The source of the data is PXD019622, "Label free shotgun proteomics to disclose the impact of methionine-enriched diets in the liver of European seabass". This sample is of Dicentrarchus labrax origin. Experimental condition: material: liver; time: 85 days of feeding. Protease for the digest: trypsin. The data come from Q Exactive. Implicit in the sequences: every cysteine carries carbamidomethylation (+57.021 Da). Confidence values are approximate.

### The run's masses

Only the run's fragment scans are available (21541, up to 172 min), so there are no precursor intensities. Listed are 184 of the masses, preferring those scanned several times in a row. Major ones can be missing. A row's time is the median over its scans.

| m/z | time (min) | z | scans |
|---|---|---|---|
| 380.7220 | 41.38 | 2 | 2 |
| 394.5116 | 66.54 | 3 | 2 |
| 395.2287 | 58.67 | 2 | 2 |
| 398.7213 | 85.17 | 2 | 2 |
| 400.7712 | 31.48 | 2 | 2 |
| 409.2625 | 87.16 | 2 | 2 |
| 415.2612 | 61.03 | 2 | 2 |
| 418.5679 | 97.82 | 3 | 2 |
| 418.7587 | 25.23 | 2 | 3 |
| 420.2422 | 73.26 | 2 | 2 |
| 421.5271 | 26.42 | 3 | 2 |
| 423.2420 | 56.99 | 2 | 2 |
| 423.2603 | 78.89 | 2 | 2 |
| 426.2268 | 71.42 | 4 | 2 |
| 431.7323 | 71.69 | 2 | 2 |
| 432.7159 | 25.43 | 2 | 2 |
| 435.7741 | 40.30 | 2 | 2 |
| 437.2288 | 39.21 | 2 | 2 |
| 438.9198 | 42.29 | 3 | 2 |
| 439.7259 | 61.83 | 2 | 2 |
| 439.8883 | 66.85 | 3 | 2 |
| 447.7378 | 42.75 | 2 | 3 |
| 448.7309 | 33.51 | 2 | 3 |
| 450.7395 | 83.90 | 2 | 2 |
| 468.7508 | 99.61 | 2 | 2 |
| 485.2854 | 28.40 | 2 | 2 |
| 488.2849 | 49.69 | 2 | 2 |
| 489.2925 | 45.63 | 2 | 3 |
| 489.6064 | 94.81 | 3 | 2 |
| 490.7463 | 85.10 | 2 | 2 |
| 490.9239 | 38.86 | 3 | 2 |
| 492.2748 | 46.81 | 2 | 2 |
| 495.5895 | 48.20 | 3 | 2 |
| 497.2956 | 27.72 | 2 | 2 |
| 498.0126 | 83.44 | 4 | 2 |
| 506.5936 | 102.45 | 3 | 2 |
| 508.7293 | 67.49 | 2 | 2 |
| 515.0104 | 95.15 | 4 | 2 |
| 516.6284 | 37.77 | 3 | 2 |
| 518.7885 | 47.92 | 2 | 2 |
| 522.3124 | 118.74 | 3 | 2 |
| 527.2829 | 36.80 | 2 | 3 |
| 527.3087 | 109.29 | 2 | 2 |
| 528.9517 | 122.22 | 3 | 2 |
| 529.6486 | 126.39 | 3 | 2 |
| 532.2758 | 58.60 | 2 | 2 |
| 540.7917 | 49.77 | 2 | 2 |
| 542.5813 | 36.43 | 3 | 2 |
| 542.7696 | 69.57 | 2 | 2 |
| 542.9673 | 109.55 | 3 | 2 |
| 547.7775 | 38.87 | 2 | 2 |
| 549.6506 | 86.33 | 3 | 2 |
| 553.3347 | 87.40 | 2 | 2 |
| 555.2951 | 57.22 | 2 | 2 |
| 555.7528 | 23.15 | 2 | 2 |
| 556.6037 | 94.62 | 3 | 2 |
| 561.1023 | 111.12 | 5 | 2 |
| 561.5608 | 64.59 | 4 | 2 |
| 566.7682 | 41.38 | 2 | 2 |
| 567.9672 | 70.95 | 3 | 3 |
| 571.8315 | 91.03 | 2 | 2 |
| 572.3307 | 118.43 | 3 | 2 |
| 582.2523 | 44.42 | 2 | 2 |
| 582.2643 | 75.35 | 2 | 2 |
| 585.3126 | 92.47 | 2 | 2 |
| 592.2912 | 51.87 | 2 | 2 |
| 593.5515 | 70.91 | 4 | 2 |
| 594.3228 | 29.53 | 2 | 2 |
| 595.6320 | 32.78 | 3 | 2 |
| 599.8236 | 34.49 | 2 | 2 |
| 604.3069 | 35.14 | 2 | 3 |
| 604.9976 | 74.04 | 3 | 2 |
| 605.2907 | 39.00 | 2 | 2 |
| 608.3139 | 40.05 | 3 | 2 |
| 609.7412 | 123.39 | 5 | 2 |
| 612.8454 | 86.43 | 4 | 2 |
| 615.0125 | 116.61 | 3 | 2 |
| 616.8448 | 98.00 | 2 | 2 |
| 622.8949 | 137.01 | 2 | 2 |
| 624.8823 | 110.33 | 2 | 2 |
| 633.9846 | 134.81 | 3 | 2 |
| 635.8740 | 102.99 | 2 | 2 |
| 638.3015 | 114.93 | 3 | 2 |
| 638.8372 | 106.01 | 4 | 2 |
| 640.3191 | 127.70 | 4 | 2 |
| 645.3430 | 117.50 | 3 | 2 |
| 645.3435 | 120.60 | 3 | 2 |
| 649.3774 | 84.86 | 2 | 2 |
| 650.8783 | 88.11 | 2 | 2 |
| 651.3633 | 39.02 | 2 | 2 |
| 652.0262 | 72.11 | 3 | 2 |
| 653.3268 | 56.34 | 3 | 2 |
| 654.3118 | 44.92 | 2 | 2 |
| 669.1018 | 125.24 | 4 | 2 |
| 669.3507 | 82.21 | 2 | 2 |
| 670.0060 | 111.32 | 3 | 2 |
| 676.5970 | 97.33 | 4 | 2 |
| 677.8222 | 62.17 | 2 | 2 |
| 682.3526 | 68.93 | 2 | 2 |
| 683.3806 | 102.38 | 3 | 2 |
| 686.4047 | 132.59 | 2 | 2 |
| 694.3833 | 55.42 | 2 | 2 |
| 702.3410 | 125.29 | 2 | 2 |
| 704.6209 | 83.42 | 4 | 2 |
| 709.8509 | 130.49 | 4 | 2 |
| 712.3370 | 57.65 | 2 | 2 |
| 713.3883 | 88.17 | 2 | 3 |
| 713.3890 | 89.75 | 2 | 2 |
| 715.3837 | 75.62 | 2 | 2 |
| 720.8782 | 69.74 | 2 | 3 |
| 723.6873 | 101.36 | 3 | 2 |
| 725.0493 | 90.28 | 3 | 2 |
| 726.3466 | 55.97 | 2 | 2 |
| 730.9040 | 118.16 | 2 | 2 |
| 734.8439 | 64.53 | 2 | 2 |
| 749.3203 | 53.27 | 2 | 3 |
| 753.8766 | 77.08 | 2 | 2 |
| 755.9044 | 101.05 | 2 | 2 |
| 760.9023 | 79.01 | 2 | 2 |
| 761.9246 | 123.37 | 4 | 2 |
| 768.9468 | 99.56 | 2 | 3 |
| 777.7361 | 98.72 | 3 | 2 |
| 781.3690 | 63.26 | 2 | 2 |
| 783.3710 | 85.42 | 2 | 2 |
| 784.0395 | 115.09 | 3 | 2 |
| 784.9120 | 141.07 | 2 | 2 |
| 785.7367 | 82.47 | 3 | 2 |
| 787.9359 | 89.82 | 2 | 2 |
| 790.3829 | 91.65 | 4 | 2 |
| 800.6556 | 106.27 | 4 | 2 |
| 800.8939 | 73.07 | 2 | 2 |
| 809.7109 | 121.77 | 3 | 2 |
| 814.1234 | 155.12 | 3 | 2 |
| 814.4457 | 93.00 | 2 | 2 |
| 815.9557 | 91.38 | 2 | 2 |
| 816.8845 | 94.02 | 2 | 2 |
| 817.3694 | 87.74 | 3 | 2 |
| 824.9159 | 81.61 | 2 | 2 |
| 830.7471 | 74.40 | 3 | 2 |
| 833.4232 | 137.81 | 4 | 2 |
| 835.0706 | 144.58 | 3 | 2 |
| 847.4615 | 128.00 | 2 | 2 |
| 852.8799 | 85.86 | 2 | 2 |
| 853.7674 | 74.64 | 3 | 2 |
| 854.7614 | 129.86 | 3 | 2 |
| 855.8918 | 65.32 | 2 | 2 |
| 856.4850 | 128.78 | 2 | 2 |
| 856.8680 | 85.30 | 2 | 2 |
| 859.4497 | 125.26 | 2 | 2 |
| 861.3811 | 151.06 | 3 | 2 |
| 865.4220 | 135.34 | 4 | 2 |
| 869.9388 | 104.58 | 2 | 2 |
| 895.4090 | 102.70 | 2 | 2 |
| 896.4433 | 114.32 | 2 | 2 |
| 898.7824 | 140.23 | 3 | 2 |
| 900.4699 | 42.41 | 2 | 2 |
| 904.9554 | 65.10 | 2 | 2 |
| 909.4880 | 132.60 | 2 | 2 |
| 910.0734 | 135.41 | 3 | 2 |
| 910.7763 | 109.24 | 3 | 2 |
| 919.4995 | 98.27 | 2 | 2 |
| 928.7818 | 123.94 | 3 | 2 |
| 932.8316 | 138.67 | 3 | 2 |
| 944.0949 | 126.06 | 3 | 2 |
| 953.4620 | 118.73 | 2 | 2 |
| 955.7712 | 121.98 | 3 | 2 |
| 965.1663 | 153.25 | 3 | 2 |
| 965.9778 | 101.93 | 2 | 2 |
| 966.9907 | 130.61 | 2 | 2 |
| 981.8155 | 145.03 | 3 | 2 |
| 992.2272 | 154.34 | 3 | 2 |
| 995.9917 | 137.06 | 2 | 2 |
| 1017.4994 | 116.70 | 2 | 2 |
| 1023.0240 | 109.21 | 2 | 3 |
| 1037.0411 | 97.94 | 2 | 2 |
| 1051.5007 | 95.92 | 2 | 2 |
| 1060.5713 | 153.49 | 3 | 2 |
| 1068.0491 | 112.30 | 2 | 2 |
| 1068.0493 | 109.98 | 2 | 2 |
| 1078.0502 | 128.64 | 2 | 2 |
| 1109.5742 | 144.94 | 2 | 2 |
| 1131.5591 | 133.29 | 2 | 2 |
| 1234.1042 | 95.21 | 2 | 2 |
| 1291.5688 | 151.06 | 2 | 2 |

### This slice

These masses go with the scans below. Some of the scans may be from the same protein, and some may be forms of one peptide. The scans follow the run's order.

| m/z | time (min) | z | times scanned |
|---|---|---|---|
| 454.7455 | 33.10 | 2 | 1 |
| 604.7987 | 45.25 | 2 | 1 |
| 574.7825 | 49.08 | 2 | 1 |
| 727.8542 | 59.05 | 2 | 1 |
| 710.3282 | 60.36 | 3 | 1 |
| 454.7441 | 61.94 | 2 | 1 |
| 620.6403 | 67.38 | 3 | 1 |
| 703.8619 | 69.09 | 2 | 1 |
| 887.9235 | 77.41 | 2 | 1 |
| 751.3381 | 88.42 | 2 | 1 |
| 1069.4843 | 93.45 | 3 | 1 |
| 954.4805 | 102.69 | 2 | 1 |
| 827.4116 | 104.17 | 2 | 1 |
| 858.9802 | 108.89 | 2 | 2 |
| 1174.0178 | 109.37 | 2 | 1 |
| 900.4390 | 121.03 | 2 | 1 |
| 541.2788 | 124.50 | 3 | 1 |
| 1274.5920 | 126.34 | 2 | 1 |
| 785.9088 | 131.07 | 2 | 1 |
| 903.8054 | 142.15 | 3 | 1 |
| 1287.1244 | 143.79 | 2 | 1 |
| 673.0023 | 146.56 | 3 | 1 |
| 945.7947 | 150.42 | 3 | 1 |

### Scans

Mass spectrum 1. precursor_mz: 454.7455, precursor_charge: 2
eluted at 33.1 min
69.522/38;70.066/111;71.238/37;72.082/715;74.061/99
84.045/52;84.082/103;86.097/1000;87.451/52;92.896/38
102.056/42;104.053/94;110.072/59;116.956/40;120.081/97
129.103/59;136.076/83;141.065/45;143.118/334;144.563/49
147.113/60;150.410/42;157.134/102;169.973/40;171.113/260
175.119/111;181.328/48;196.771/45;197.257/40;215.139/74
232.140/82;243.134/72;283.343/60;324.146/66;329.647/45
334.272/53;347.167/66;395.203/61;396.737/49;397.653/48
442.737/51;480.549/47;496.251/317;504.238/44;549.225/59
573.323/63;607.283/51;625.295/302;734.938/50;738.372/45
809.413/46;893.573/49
Fragment ions:
y1 +R	175.12
y3 +GY	395.20
y4 +T	496.25
y5 +E	625.30
y6 +I	738.37
y7 +A	809.41
b2 +VA	171.11
y5-H2O	607.28
a2	143.12
internal IE-CO	215.14
internal IE	243.13
imm. V	72.08
imm. T	74.06
imm. E-H2O	84.05
imm. L/I	86.10
imm. E	102.06
imm. Y	136.08
Ranked matches:
1. VAIETGYR: secure, 99%
Source protein: NADP-dependent oxidoreductase domain-containing protein (A0A8C4FD51)

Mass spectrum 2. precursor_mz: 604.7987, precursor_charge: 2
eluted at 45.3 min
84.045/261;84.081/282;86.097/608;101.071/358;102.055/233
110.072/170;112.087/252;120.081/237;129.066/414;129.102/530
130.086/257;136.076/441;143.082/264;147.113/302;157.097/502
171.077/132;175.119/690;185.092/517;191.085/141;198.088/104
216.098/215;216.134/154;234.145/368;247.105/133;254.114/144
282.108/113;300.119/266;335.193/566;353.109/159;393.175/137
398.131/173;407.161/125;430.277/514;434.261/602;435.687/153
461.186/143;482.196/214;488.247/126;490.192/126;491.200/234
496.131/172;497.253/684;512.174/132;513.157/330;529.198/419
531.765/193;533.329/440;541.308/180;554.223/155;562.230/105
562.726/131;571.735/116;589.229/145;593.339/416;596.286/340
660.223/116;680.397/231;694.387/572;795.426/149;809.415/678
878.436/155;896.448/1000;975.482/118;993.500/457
Fragment ions:
y1 +R	175.12
y4 +AAL	430.28
y5 +Y	593.34
y6 +T	694.39
y7 +D	809.42
y8 +S	896.45
y9 +P	993.50
y9^2+	497.25
b2 +GA	129.07
b3 +S	216.10
y8-H2O	878.44
y9-H2O	975.48
y9-H2O^2+	488.25
y10-H2O^2+	531.77
b3-H2O	198.09
a2	101.07
prec-NH3^2+	596.29
internal AA	143.08
internal SP-CO	157.10
internal SP	185.09
internal PSD-H2O	282.11
internal PSD	300.12
imm. L/I	86.10
imm. R-NH3	112.09
imm. Y	136.08
Ranked matches:
1. GASPSDTYAALR: secure, 99%
Source protein: Acyl-CoA dehydrogenase family member 11 (A0A8C4HCT3)

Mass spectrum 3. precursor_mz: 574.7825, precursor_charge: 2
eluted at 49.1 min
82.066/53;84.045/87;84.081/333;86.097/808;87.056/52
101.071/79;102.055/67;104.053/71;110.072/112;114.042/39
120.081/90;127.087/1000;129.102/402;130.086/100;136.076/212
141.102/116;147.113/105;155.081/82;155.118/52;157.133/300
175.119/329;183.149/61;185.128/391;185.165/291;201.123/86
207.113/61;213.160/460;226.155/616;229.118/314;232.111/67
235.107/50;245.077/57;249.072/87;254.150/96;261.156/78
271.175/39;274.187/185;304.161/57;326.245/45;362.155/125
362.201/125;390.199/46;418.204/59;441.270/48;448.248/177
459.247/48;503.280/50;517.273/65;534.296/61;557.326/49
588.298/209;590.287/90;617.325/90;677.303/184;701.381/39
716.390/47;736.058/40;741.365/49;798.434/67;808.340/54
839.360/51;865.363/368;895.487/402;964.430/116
Fragment ions:
y1 +R	175.12
y2 +E	304.16
y3 +N	418.20
y4 +V	517.27
y5 +C	677.30
y6 +M	808.34
y7 +G	865.36
y8 +V	964.43
b2 +AL	185.13
a2	157.13
imm. E-H2O	84.05
imm. L/I	86.10
imm. N	87.06
imm. E	102.06
imm. M	104.05
Ranked matches:
1. ALVGMCVNER: secure, 99%
Source protein: peptidylprolyl isomerase (fkbp9, A0A8C4GWG6)

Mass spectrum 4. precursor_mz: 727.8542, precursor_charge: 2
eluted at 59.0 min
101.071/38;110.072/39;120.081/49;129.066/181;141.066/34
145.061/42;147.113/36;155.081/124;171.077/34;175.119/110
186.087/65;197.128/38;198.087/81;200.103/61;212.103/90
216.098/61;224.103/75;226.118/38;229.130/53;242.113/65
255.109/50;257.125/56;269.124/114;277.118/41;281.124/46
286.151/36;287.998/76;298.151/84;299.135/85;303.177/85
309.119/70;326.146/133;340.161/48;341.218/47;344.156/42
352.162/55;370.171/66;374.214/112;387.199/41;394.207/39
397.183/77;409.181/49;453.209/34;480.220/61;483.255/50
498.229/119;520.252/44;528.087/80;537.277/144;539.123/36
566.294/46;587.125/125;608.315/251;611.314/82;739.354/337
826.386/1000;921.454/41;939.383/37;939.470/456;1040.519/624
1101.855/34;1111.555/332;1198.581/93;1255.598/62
Fragment ions: nothing assigned
Ranked matches: unassigned

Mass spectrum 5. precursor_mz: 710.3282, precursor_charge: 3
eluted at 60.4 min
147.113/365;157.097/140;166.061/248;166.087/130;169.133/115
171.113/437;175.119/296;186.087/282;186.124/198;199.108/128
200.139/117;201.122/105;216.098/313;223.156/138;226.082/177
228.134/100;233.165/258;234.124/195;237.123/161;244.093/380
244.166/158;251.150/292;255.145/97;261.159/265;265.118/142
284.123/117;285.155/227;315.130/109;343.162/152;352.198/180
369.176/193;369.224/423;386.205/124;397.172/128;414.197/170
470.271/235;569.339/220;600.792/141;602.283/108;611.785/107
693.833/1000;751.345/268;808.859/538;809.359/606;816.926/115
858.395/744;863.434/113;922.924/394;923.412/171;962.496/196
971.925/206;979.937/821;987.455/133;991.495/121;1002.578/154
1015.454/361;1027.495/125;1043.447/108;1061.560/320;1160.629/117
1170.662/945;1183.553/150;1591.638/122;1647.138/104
Fragment ions:
y1 +R	175.12
y3 +PP	369.22
y4 +T	470.27
y5 +V	569.34
y8 +ECE	987.46
y10^2+ +GR	600.79
y11^2+ +W	693.83
y12^2+ +D	751.35
y13^2+ +D	808.86
y14^2+ +V	858.40
y16^2+ +NE	979.94
y17^2+ +A	1015.45
b2 +VA	171.11
b3 +N	285.16
b4 +E	414.20
y2-NH3	255.15
y3-NH3	352.20
y10-NH3	1183.55
b4-NH3	397.17
a4	386.21
internal AN	186.09
internal TP	199.11
internal VT	201.12
internal NE-CO	216.10
internal NE-H2O	226.08
internal NE	244.09
internal ANE	315.13
internal NEV	343.16
y13^2+ 13C	809.36
Ranked matches:
1. VANEVDDWGRECEVTPPR: secure, 99%
Source protein: Acyl-CoA dehydrogenase family member 11 (A0A8C4HCT3)

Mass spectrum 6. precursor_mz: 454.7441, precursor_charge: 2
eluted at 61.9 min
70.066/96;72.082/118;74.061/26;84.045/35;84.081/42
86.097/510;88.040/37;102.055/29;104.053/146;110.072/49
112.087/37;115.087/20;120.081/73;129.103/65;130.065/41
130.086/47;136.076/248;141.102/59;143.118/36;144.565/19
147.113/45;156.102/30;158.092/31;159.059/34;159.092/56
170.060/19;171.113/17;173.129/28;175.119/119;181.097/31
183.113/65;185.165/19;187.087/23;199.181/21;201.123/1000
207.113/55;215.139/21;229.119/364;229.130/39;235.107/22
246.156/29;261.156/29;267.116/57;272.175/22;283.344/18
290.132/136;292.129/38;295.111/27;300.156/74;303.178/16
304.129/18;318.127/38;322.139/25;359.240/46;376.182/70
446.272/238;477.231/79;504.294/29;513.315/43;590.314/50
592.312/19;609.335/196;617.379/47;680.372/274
Fragment ions:
y1 +R	175.12
y2 +A	246.16
y3 +L	359.24
y4 +S	446.27
y5 +Y	609.34
y6 +A	680.37
b2 +DL	229.12
b3 +A	300.16
y1-NH3	158.09
y2-NH3	229.13
y5-NH3	592.31
a1	88.04
a2	201.12
internal AY-CO	207.11
internal AY	235.11
internal AYS-H2O	304.13
internal AYS	322.14
imm. L/I	86.10
imm. R-NH3	112.09
imm. Y	136.08
Ranked matches:
1. DLAYSLAR: secure, 99%
Source protein: Acyl-CoA dehydrogenase family member 11 (A0A8C4HCT3)

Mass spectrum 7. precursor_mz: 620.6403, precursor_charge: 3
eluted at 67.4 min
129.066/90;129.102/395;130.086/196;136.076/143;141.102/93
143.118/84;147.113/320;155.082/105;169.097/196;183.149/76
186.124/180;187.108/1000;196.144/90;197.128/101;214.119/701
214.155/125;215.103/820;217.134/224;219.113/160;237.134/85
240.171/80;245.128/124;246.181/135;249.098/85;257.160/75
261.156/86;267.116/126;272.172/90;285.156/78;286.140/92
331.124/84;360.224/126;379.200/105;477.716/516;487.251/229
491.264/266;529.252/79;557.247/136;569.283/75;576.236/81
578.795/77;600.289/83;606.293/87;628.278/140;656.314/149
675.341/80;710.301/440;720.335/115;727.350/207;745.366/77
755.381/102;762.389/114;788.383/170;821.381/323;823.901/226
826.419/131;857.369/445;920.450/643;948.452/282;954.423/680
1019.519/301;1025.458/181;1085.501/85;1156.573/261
Fragment ions:
y1 +K	147.11
y2 +V	246.18
y3 +N	360.22
y4 +M	491.26
y5 +D	606.29
y6 +N	720.34
y7 +T	821.38
y8 +V	920.45
y9 +V	1019.52
y10 +H	1156.57
y10^2+	578.80
y14^2+	788.38
y15^2+ +A	823.90
b3 +GGV	214.12
b4 +A	285.16
y1-H2O	129.10
y1-NH3	130.09
a3	186.12
a4	257.16
internal TND	331.12
Ranked matches:
1. GGVASGFQHVVTNDMNVK: secure, 99%
Source protein: Macrophage-capping protein (A0A8C4ELK4)

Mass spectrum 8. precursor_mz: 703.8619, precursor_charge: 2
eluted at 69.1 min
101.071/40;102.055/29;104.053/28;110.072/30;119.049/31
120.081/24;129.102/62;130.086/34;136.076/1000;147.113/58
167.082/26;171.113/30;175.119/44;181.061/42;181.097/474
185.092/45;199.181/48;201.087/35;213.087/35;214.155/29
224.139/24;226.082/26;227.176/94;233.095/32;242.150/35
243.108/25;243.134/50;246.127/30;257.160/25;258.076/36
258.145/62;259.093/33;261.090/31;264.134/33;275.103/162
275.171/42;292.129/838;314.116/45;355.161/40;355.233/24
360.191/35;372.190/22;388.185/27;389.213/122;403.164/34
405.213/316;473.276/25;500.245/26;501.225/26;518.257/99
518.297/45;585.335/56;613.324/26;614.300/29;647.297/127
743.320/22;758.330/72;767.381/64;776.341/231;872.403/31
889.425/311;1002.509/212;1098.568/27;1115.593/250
Fragment ions:
y1 +K	147.11
y2 +Q	275.17
y3 +N	389.21
y4 +E	518.26
y5 +E	647.30
y6 +E	776.34
y7 +I	889.43
y8 +L	1002.51
y9 +L	1115.59
b2 +YQ	292.13
b3 +L	405.21
b4 +L	518.30
y1-H2O	129.10
y1-NH3	130.09
y2-H2O	257.16
y2-NH3	258.15
y3-NH3	372.19
y4-H2O	500.25
y4-NH3	501.23
y6-H2O	758.33
y7-NH3	872.40
y9-NH3	1098.57
y10-H2O^2+	613.32
b2-NH3	275.10
b3-NH3	388.19
a2	264.13
internal LL-CO	199.18
internal QL-CO	214.16
internal LL	227.18
internal QL	242.15
internal NQ	243.11
internal IE	243.13
internal EE	259.09
internal QLL	355.23
imm. Q	101.07
imm. E	102.06
imm. Y	136.08
Ranked matches:
1. YQLLIEEENQK: secure, 99%
Source protein: Ubiquitin carboxyl-terminal hydrolase (uchl5, A0A8C4H4P7)

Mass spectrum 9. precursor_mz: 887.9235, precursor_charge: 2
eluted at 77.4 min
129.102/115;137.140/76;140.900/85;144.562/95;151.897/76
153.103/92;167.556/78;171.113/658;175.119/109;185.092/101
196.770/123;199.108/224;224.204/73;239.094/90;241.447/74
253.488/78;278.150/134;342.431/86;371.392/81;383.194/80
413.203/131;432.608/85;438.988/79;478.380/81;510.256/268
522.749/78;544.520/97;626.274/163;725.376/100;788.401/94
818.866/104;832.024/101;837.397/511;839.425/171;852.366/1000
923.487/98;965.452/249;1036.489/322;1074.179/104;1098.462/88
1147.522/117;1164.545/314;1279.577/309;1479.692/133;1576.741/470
Fragment ions:
y1 +R	175.12
y4 +CYQ	626.27
y6 +PE	852.37
y7 +L	965.45
y8 +A	1036.49
y9 +Q	1164.55
y10 +D	1279.58
y12 +SL	1479.69
y13 +P	1576.74
y14^2+ +P	837.40
b2 +TP	199.11
b4 +PS	383.19
b9	923.49
y9-NH3	1147.52
b3-H2O	278.15
a2	171.11
internal PS	185.09
internal PSLD	413.20
internal PPSLD	510.26
Ranked matches:
1. TPPSLDQALPECYQR: secure, 99%
Source protein: Zinc transporter (A0A8P4JYD5)

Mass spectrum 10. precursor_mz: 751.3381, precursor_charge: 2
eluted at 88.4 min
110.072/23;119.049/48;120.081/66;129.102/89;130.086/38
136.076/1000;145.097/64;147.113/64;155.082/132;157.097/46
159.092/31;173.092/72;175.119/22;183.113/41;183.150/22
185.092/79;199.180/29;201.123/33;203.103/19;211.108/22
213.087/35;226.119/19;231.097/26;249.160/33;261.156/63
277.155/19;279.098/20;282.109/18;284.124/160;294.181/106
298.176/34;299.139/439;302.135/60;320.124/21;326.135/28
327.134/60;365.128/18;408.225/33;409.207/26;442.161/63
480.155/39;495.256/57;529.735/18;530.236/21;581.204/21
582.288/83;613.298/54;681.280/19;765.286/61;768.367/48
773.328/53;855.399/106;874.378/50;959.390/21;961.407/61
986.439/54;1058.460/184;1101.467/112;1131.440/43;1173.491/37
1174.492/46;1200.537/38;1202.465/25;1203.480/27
Fragment ions:
y1 +K	147.11
y2 +N	261.16
y3 +F	408.23
y4 +S	495.26
y5 +S	582.29
y6 +W	768.37
y7 +S	855.40
y8 +M	986.44
y9 +D	1101.47
y10 +V	1200.54
b2 +AT	173.09
b3 +E	302.14
y1-H2O	129.10
y1-NH3	130.09
b2-H2O	155.08
b3-H2O	284.12
a2	145.10
imm. F	120.08
imm. W	159.09
Ranked matches:
1. ATEVDMSWSSFNK: secure, 99%
Source protein: Macrophage-capping protein (A0A8C4ELK4)
Further peaks fit a co-eluting peptide: YYDPSTCGFDFK (2+, m/z 750.31): y2 294.18, b2 327.13, y3 409.21, b3 442.16, y5 613.30, y6 773.33, y7 874.38, y8 961.41, y9 1058.46, y10 1173.49

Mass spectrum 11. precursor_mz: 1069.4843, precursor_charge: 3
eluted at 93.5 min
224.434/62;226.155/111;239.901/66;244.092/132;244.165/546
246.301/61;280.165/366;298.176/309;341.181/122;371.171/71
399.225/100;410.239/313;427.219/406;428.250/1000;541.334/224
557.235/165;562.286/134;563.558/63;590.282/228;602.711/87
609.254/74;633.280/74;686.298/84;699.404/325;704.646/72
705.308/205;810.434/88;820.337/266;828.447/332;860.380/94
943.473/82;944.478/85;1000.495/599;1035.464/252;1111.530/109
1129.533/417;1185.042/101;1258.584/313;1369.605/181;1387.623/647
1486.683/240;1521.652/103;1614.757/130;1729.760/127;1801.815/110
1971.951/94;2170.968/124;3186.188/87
Fragment ions:
y6	820.34
b4	399.23
b20^2+	1129.53
b22^2+ +EE	1258.58
b24^2+ +EE	1387.62
y14-H2O	1729.76
b21-H2O^2+	1185.04
Ranked matches:
1. LSTPQGPEYEDIEAEIDKELEEEEEER: uncertain, 60%
Source protein: Coiled-coil domain-containing protein 181 (ccdc181, A0A8P4G0W2), if the peptide is right

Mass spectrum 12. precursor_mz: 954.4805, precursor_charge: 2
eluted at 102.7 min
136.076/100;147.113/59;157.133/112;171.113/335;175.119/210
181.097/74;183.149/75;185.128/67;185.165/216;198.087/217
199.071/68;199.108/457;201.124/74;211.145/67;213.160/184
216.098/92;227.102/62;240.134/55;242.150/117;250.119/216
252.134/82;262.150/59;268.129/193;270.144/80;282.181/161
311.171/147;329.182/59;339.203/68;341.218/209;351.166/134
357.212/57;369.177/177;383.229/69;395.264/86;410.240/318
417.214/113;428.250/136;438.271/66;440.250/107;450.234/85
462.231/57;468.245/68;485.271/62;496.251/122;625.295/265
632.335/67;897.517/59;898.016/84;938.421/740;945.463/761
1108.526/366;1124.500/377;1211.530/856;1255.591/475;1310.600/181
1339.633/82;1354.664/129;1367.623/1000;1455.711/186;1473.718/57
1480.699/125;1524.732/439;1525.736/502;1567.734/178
Fragment ions:
y1 +R	175.12
y2 +S	262.15
y4 +AY	496.25
y5 +E	625.30
y8 +PTD	938.42
y9 +W	1124.50
y10 +S	1211.53
y11 +V	1310.60
y12 +G	1367.62
y13 +I	1480.70
y14 +S	1567.73
b2 +VI	213.16
b3 +Q	341.22
b4 +S	428.25
b4-H2O	410.24
a2	185.17
internal IG	171.11
internal PT-H2O	181.10
internal QS-H2O	198.09
internal PT	199.11
internal SI	201.12
internal QS	216.10
internal IQ	242.15
internal IQS-H2O	311.17
internal IQS	329.18
internal SIGV	357.21
imm. Y	136.08
Ranked matches:
1. VIQSIGVSWPTDEAYSR: secure, 99%
Source protein: Acyl-CoA dehydrogenase family member 11 (A0A8C4HCT3)

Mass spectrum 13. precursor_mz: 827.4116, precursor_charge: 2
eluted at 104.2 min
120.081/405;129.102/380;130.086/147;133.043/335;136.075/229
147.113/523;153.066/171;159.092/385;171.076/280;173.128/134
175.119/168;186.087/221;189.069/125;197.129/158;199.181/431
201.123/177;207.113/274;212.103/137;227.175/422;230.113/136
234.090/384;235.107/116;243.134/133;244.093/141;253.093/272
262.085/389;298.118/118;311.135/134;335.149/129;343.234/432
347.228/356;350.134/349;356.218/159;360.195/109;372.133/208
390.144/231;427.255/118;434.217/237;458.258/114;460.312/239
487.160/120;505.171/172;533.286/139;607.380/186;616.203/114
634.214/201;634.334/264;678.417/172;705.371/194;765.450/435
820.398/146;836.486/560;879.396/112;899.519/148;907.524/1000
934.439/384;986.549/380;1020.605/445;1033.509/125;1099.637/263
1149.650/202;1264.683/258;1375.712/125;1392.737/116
Fragment ions:
y1 +K	147.11
y3 +TV	347.23
y4 +L	460.31
y5 +F	607.38
y6 +A	678.42
y7 +S	765.45
y8 +A	836.49
y9 +A	907.52
y10 +L	1020.61
y11 +E	1149.65
y12 +D	1264.68
y13 +Q	1392.74
b2 +CT	262.09
b3 +Q	390.14
b4 +D	505.17
b5 +E	634.21
y1-H2O	129.10
y1-NH3	130.09
y13-NH3	1375.71
b3-H2O	372.13
b4-H2O	487.16
b5-H2O	616.20
a1	133.04
a2	234.09
internal TV-CO	173.13
internal TV	201.12
internal TQ-H2O	212.10
internal TQ	230.11
internal EL	243.13
internal QD	244.09
imm. F	120.08
Ranked matches:
1. CTQDELAASAFLTVK: secure, 99%
Source protein: Macrophage-capping protein (A0A8C4ELK4)

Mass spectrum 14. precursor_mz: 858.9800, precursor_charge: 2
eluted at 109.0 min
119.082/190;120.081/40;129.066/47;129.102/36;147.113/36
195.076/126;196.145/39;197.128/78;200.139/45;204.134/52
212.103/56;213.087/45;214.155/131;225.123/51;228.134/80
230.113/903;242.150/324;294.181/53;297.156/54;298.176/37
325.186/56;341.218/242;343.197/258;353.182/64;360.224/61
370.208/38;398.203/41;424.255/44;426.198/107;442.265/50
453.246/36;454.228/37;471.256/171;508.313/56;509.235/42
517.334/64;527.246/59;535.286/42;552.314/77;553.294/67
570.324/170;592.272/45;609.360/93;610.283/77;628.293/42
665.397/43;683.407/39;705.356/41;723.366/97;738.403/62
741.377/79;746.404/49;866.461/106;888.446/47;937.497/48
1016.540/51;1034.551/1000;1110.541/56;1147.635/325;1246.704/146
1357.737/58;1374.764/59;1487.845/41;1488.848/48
Fragment ions:
y1 +K	147.11
y2 +F	294.18
y4 +TL	508.31
y5 +T	609.36
y6 +E	738.40
y8 +GA	866.46
y9 +A	937.50
y10 +P	1034.55
y11 +L	1147.64
y12 +V	1246.70
y13 +Q	1374.76
y14 +I	1487.85
b2 +TQ	230.11
b3 +I	343.20
b4 +Q	471.26
b5 +V	570.32
b6 +L	683.41
y1-H2O	129.10
y10-H2O	1016.54
y13-NH3	1357.74
b2-H2O	212.10
b2-NH3	213.09
b3-H2O	325.19
b4-H2O	453.25
b4-NH3	454.23
b5-H2O	552.31
b5-NH3	553.29
b6-H2O	665.40
internal AG	129.07
internal QV-CO	200.14
internal QI-CO	214.16
internal QV	228.13
internal QI	242.15
internal PAGA	297.16
internal IQV	341.22
internal QIQ	370.21
internal PAGAE	426.20
internal PAGAET	527.25
imm. F	120.08
y14 13C	1488.85
Ranked matches:
1. TQIQVLPAGAETTLFK: secure, 99%
Source protein: Macrophage-capping protein (A0A8C4ELK4)

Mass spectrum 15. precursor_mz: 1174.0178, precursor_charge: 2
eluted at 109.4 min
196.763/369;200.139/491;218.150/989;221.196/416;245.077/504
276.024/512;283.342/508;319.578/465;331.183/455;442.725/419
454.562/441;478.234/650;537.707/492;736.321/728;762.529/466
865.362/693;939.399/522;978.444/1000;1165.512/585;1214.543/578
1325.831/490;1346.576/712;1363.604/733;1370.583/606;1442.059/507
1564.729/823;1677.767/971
Fragment ions:
y2 +AK	218.15
y4 +ME	478.23
y6 +EE	736.32
y7 +E	865.36
y8 +L	978.44
y11 +QEQ	1363.60
y14 +NSL	1677.77
y2-H2O	200.14
y11-NH3	1346.58
prec-NH3^2+	1165.51
internal ED	245.08
Ranked matches:
1. (-17.03)-QAEDDKNSLQEQLEEEMEAK: probable, 90%
Source protein: Myosin heavy chain 11 (myh11a, A0A8C4HPL7)

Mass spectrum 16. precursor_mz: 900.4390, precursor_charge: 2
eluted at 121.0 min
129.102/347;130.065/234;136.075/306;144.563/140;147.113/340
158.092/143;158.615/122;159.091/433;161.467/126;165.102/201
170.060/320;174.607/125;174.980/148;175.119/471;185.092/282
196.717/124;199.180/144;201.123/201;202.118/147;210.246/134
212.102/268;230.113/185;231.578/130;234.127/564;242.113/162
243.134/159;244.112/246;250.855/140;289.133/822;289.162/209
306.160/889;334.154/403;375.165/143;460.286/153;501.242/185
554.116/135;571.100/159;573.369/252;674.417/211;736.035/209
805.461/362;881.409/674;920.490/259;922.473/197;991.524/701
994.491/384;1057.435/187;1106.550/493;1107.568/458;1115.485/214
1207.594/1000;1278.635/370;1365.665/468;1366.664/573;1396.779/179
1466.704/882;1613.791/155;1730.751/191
Fragment ions:
y1 +R	175.12
y4 +TLA	460.29
y5 +L	573.37
y6 +T	674.42
y7 +M	805.46
y8 +D	920.49
y9 +A	991.52
y10 +D	1106.55
y11 +T	1207.59
y12 +A	1278.64
y13 +S	1365.67
y14 +T	1466.70
y15 +F	1613.79
b2 +WF	334.15
y1-NH3	158.09
a2	306.16
imm. W	159.09
y13 13C	1366.66
Ranked matches:
1. WFTSATDADMTLTLAR: secure, 99%
Source protein: Acyl-CoA dehydrogenase family member 11 (A0A8C4HCT3)

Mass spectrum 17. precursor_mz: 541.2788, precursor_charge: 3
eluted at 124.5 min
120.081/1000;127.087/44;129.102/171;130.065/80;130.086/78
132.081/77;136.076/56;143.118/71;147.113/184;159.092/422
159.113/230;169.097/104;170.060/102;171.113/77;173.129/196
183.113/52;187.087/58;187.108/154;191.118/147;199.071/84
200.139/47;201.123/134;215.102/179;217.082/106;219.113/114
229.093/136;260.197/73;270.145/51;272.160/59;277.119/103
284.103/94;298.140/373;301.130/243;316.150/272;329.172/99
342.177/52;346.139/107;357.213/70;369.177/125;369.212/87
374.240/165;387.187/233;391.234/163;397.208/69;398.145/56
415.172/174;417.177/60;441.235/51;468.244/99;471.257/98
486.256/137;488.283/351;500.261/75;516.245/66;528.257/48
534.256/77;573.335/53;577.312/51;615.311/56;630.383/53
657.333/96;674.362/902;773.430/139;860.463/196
Fragment ions:
y1 +K	147.11
y2 +I	260.20
y3 +N	374.24
y4 +N	488.28
y5 +W	674.36
y6 +V	773.43
y7 +S	860.46
b2 +VD	215.10
b3 +T	316.15
b5 +VA	486.26
y1-H2O	129.10
y1-NH3	130.09
y3-NH3	357.21
y4-NH3	471.26
y5-NH3	657.33
y5-NH3^2+	329.17
b3-H2O	298.14
b4-H2O	397.21
b5-H2O	468.24
b6-H2O	615.31
a2	187.11
internal VA-CO	143.12
internal VA	171.11
internal TV-CO	173.13
internal TV-H2O	183.11
internal AF-CO	191.12
internal DT-H2O	199.07
internal TV	201.12
internal DT	217.08
internal AF	219.11
internal NN	229.09
internal TVA	272.16
internal FE	277.12
internal WN	301.13
internal NNI	342.18
internal DTVA	387.19
internal WNN	415.17
internal WNNI	528.26
imm. F	120.08
imm. W	159.09
Ranked matches:
1. VDTVAFESVWNNIK: secure, 99%
Source protein: Glucosidase 2 subunit beta (prkcsh, A0A8P4GI38)

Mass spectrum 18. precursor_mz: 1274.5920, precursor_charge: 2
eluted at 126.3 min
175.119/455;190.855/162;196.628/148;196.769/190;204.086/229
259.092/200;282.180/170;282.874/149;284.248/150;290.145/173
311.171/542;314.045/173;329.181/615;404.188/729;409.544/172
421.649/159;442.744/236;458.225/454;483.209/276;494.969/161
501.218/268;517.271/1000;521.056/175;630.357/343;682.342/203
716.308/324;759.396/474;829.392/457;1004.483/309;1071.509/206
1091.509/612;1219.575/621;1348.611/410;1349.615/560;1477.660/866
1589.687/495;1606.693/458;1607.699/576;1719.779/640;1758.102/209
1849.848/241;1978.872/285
Fragment ions:
y1 +R	175.12
y2 +D	290.15
y3 +N	404.19
y4 +L	517.27
y5 +I	630.36
y6 +E	759.40
y8 +NM	1004.48
y9 +S	1091.51
y10 +Q	1219.58
y11 +E	1348.61
y12 +E	1477.66
y13 +E	1606.69
y14 +L	1719.78
b3 +ISQ	329.18
b7	829.39
b9 +LE	1071.51
y13-NH3	1589.69
b3-H2O	311.17
b6-H2O	682.34
internal EE	259.09
internal SQLE	458.23
internal LEEE	501.22
y11 13C	1349.62
y13 13C	1607.70
Ranked matches:
1. ISQLEEELEEEQSNMEILNDR: secure, 99%
Source protein: Myosin heavy chain 11 (myh11a, A0A8C4HPL7)

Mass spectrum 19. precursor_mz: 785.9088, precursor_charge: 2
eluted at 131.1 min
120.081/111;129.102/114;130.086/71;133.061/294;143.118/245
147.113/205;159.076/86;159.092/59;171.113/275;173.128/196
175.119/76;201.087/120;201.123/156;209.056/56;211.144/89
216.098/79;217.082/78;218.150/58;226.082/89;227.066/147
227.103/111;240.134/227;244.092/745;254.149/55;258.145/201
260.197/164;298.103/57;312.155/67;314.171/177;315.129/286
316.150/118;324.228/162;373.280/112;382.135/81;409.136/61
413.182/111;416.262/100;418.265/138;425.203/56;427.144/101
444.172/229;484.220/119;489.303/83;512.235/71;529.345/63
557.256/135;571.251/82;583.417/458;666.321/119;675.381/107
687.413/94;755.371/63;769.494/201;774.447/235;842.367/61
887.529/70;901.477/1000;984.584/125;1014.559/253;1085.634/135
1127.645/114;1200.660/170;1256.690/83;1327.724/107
Fragment ions: nothing assigned
Ranked matches: none found
Some peaks fit a peptide that may have been co-isolated: VASLDTSQWPLLLK (2+, m/z 785.95): y1 147.11, b2 171.11, b3 258.15, y2 260.20, y3 373.28, y5 583.42, y6 769.49, y8 984.58, y9 1085.63, y10 1200.66

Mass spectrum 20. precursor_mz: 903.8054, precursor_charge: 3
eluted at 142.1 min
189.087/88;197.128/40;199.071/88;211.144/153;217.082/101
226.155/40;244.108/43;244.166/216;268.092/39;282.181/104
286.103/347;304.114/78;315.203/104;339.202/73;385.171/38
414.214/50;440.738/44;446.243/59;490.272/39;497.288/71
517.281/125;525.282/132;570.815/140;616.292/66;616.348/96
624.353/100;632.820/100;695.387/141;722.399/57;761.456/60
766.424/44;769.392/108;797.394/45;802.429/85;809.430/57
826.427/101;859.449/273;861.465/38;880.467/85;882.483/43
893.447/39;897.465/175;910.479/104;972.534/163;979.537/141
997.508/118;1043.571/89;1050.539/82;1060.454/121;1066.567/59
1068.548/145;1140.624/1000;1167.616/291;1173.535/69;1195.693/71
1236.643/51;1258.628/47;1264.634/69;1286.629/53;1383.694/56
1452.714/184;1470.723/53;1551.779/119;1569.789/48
Fragment ions:
y2 +PK	244.17
y3 +A	315.20
y4 +M	446.24
y5 +A	517.28
y6 +V	616.35
y7 +W	802.43
y8 +G	859.45
y9 +L	972.53
y10 +A	1043.57
y11 +P	1140.62
y11^2+	570.82
b2 +TS	189.09
b7	797.39
b8 +L	910.48
b9 +S	997.51
b10 +A	1068.55
b11 +V	1167.62
b13 +SE	1383.69
b14 +S	1470.72
b15 +V	1569.79
y2-H2O	226.16
b8-NH3	893.45
b10-H2O	1050.54
b12-H2O	1236.64
b14-H2O	1452.71
b15-H2O	1551.78
a8	882.48
internal VP	197.13
internal SE-H2O	199.07
internal PL	211.14
internal SE	217.08
internal GW	244.11
internal PAL	282.18
internal SES-H2O	286.10
internal SES	304.11
internal PALG	339.20
internal GWVA	414.21
internal PALGW	525.28
internal PALGWV	624.35
internal PLFNHL	722.40
Ranked matches:
1. TSPLFNHLSAVSESVPALGWVAMAPK: secure, 99%
Source protein: Adenylyl cyclase-associated protein (cap1, A0A8C4HAI2)

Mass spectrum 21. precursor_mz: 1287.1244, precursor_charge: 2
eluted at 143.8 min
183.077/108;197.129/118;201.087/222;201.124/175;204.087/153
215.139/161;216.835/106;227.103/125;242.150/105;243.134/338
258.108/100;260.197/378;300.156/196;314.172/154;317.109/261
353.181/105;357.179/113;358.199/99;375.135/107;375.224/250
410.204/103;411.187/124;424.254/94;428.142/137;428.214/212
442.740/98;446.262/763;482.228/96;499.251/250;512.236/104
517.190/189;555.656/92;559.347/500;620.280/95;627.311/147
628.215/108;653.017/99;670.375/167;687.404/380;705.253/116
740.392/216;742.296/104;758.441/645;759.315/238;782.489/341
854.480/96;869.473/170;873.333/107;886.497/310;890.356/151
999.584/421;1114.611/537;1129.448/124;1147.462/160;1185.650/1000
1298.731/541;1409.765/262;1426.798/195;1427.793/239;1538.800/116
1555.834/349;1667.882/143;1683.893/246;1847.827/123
Fragment ions:
y2 +LK	260.20
y3 +D	375.22
y4 +A	446.26
y5 +I	559.35
y6 +Q	687.40
y7 +A	758.44
y8 +Q	886.50
y9 +L	999.58
y10 +D	1114.61
y11 +A	1185.65
y12 +I	1298.73
y13 +Q	1426.80
y14 +E	1555.83
y15 +Q	1683.89
b2 +LE	243.13
b3 +A	314.17
b7	759.32
b8 +M	890.36
b10 +QE	1147.46
y3-NH3	358.20
y6-NH3	670.38
y8-NH3	869.47
y13-NH3	1409.77
y14-NH3	1538.80
b5-H2O	512.24
b7-NH3	742.30
b8-NH3	873.33
b10-H2O	1129.45
a2	215.14
internal EA-H2O	183.08
internal EA	201.09
internal QI	242.15
internal QE	258.11
internal IAD	300.16
internal SND	317.11
internal DLQ	357.18
internal DMQ	375.14
internal QIAD	428.21
internal QEQI	499.25
y13 13C	1427.79
Ranked matches:
1. LEAESNDMQEQIADLQAQIADLK: secure, 99%
Source protein: Myosin heavy chain 11 (myh11a, A0A8C4HPL7)

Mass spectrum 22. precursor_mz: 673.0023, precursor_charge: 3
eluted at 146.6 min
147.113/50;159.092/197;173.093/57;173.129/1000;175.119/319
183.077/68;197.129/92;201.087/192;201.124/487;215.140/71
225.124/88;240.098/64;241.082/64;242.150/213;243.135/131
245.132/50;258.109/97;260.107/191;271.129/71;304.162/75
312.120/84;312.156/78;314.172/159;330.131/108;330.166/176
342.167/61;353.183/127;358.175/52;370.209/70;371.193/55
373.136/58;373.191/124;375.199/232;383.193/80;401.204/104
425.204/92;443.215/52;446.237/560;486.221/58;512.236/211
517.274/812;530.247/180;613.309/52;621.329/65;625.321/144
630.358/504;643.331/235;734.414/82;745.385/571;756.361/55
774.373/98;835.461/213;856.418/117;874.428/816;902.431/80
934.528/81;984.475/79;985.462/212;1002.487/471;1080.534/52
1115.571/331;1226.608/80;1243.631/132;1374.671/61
Fragment ions:
y1 +R	175.12
y2 +E	304.16
y3 +A	375.20
y4 +A	446.24
y5 +A	517.27
y6 +L	630.36
y7 +D	745.39
y8 +E	874.43
y9 +Q	1002.49
y10 +L	1115.57
y11 +Q	1243.63
y12 +M	1374.67
b2 +SL	201.12
b3 +E	330.17
b4 +A	401.20
b5 +E	530.25
b6 +L	643.33
b7 +M	774.37
b8 +Q	902.43
y3-NH3	358.18
y8-H2O	856.42
y9-H2O	984.48
y9-NH3	985.46
y11-NH3	1226.61
y11-H2O^2+	613.31
b3-H2O	312.16
b4-H2O	383.19
b5-H2O	512.24
b6-H2O	625.32
b7-H2O	756.36
a2	173.13
internal EA-CO	173.09
internal EA-H2O	183.08
internal EA	201.09
internal LE-CO	215.14
internal LE-H2O	225.12
internal QE-H2O	240.10
internal QL	242.15
internal LE	243.14
internal LM	245.13
internal QE	258.11
internal MQ	260.11
internal EAE-H2O	312.12
internal LEA	314.17
internal EAE	330.13
internal LQE-H2O	353.18
internal QLQ	370.21
internal LQE	371.19
internal QED	373.14
internal LMQ	373.19
internal LEAE	443.22
internal LQED	486.22
Ranked matches:
1. SLEAELMQLQEDLAAAER: secure, 99%
Source protein: Myosin heavy chain 11 (myh11a, A0A8C4HPL7)

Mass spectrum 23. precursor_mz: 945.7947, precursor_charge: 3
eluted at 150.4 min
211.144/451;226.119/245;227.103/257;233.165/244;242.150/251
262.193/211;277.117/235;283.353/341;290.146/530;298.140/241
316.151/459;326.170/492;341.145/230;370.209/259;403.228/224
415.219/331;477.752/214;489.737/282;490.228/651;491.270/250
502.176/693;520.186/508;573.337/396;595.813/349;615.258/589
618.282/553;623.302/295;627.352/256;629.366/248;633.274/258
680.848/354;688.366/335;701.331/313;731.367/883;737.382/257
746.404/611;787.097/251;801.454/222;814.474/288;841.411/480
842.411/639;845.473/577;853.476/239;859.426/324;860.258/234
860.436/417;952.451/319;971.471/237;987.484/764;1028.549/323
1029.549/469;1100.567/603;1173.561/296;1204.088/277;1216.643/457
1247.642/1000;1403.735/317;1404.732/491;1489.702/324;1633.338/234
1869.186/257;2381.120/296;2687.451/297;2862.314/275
Fragment ions:
y2 +DR	290.15
y4 +AE	490.23
y5 +Q	618.28
y6 +L	731.37
y7 +Q	859.43
y8 +Q	987.48
y9 +L	1100.57
y10 +F	1247.64
y12 +GV	1403.74
b4	520.19
b5 +L	633.27
b10	1173.56
y7-H2O	841.41
b4-H2O	502.18
b5-H2O	615.26
internal LSD-H2O	298.14
internal LSD	316.15
internal LQQ	370.21
y12 13C	1404.73
Ranked matches:
1. CQ(-17.03)FTLKPLSDCVGVFLQQLQAEDR: favoured, 70%
Source protein: Calcium uniporter protein (mcu, A0A8C4E4K3), if the peptide is right

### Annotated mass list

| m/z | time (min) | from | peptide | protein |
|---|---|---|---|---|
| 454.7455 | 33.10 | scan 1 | VAIETGYR | NADP-dependent oxidoreductase domain-containing protein (A0A8C4FD51) |
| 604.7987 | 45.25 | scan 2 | GASPSDTYAALR | Acyl-CoA dehydrogenase family member 11 (A0A8C4HCT3) |
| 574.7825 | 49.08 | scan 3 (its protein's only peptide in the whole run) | ALVGMCVNER | fkbp9 (rests on one peptide) |
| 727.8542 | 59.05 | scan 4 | unlabelled | - |
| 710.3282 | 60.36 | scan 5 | VANEVDDWGRECEVTPPR | Acyl-CoA dehydrogenase family member 11 (A0A8C4HCT3) |
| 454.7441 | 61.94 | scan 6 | DLAYSLAR | Acyl-CoA dehydrogenase family member 11 (A0A8C4HCT3) |
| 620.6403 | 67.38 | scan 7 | GGVASGFQHVVTNDMNVK | Macrophage-capping protein (A0A8C4ELK4) |
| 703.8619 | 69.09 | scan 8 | YQLLIEEENQK | uchl5 |
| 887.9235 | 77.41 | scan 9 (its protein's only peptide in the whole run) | TPPSLDQALPECYQR | Zinc transporter (A0A8P4JYD5) (rests on one peptide) |
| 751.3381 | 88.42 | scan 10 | ATEVDMSWSSFNK | Macrophage-capping protein (A0A8C4ELK4) |
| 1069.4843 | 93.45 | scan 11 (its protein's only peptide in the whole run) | LSTPQGPEYEDIEAEIDKELEEEEEER (uncertain) | ccdc181, if the peptide is right (rests on one peptide) |
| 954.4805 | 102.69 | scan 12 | VIQSIGVSWPTDEAYSR | Acyl-CoA dehydrogenase family member 11 (A0A8C4HCT3) |
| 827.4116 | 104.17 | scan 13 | CTQDELAASAFLTVK | Macrophage-capping protein (A0A8C4ELK4) |
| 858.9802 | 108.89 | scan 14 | TQIQVLPAGAETTLFK | Macrophage-capping protein (A0A8C4ELK4) |
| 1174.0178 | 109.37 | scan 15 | (-17.03)-QAEDDKNSLQEQLEEEMEAK | myh11a |
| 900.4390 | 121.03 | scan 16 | WFTSATDADMTLTLAR | Acyl-CoA dehydrogenase family member 11 (A0A8C4HCT3) |
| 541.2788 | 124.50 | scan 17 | VDTVAFESVWNNIK | prkcsh |
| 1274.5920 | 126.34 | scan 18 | ISQLEEELEEEQSNMEILNDR | myh11a |
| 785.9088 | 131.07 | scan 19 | unlabelled | - |
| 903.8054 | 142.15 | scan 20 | TSPLFNHLSAVSESVPALGWVAMAPK | cap1 |
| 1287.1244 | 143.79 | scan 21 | LEAESNDMQEQIADLQAQIADLK | myh11a |
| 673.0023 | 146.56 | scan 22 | SLEAELMQLQEDLAAAER | myh11a |
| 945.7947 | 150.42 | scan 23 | CQ(-17.03)FTLKPLSDCVGVFLQQLQAEDR (uncertain) | mcu, if the peptide is right |

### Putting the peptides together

- Scans 2, 5, 6, 12 and 16: 5 peptides of Acyl-CoA dehydrogenase family member 11 (A0A8C4HCT3). These scans cover residues 99-116, 192-208, 256-271, 558-565 and 580-591 of its 625 residues.
- Scans 7, 10, 13 and 14: 4 peptides of Macrophage-capping protein (A0A8C4ELK4). These scans cover residues 114-131, 144-156, 324-339 and 449-463 of its 727 residues.
- Scans 15, 18, 21 and 22: 4 peptides of Myosin heavy chain 11 (myh11a, A0A8C4HPL7). These scans cover residues 1067-1089, 1347-1366, 1691-1708 and 1745-1765 of its 1943 residues.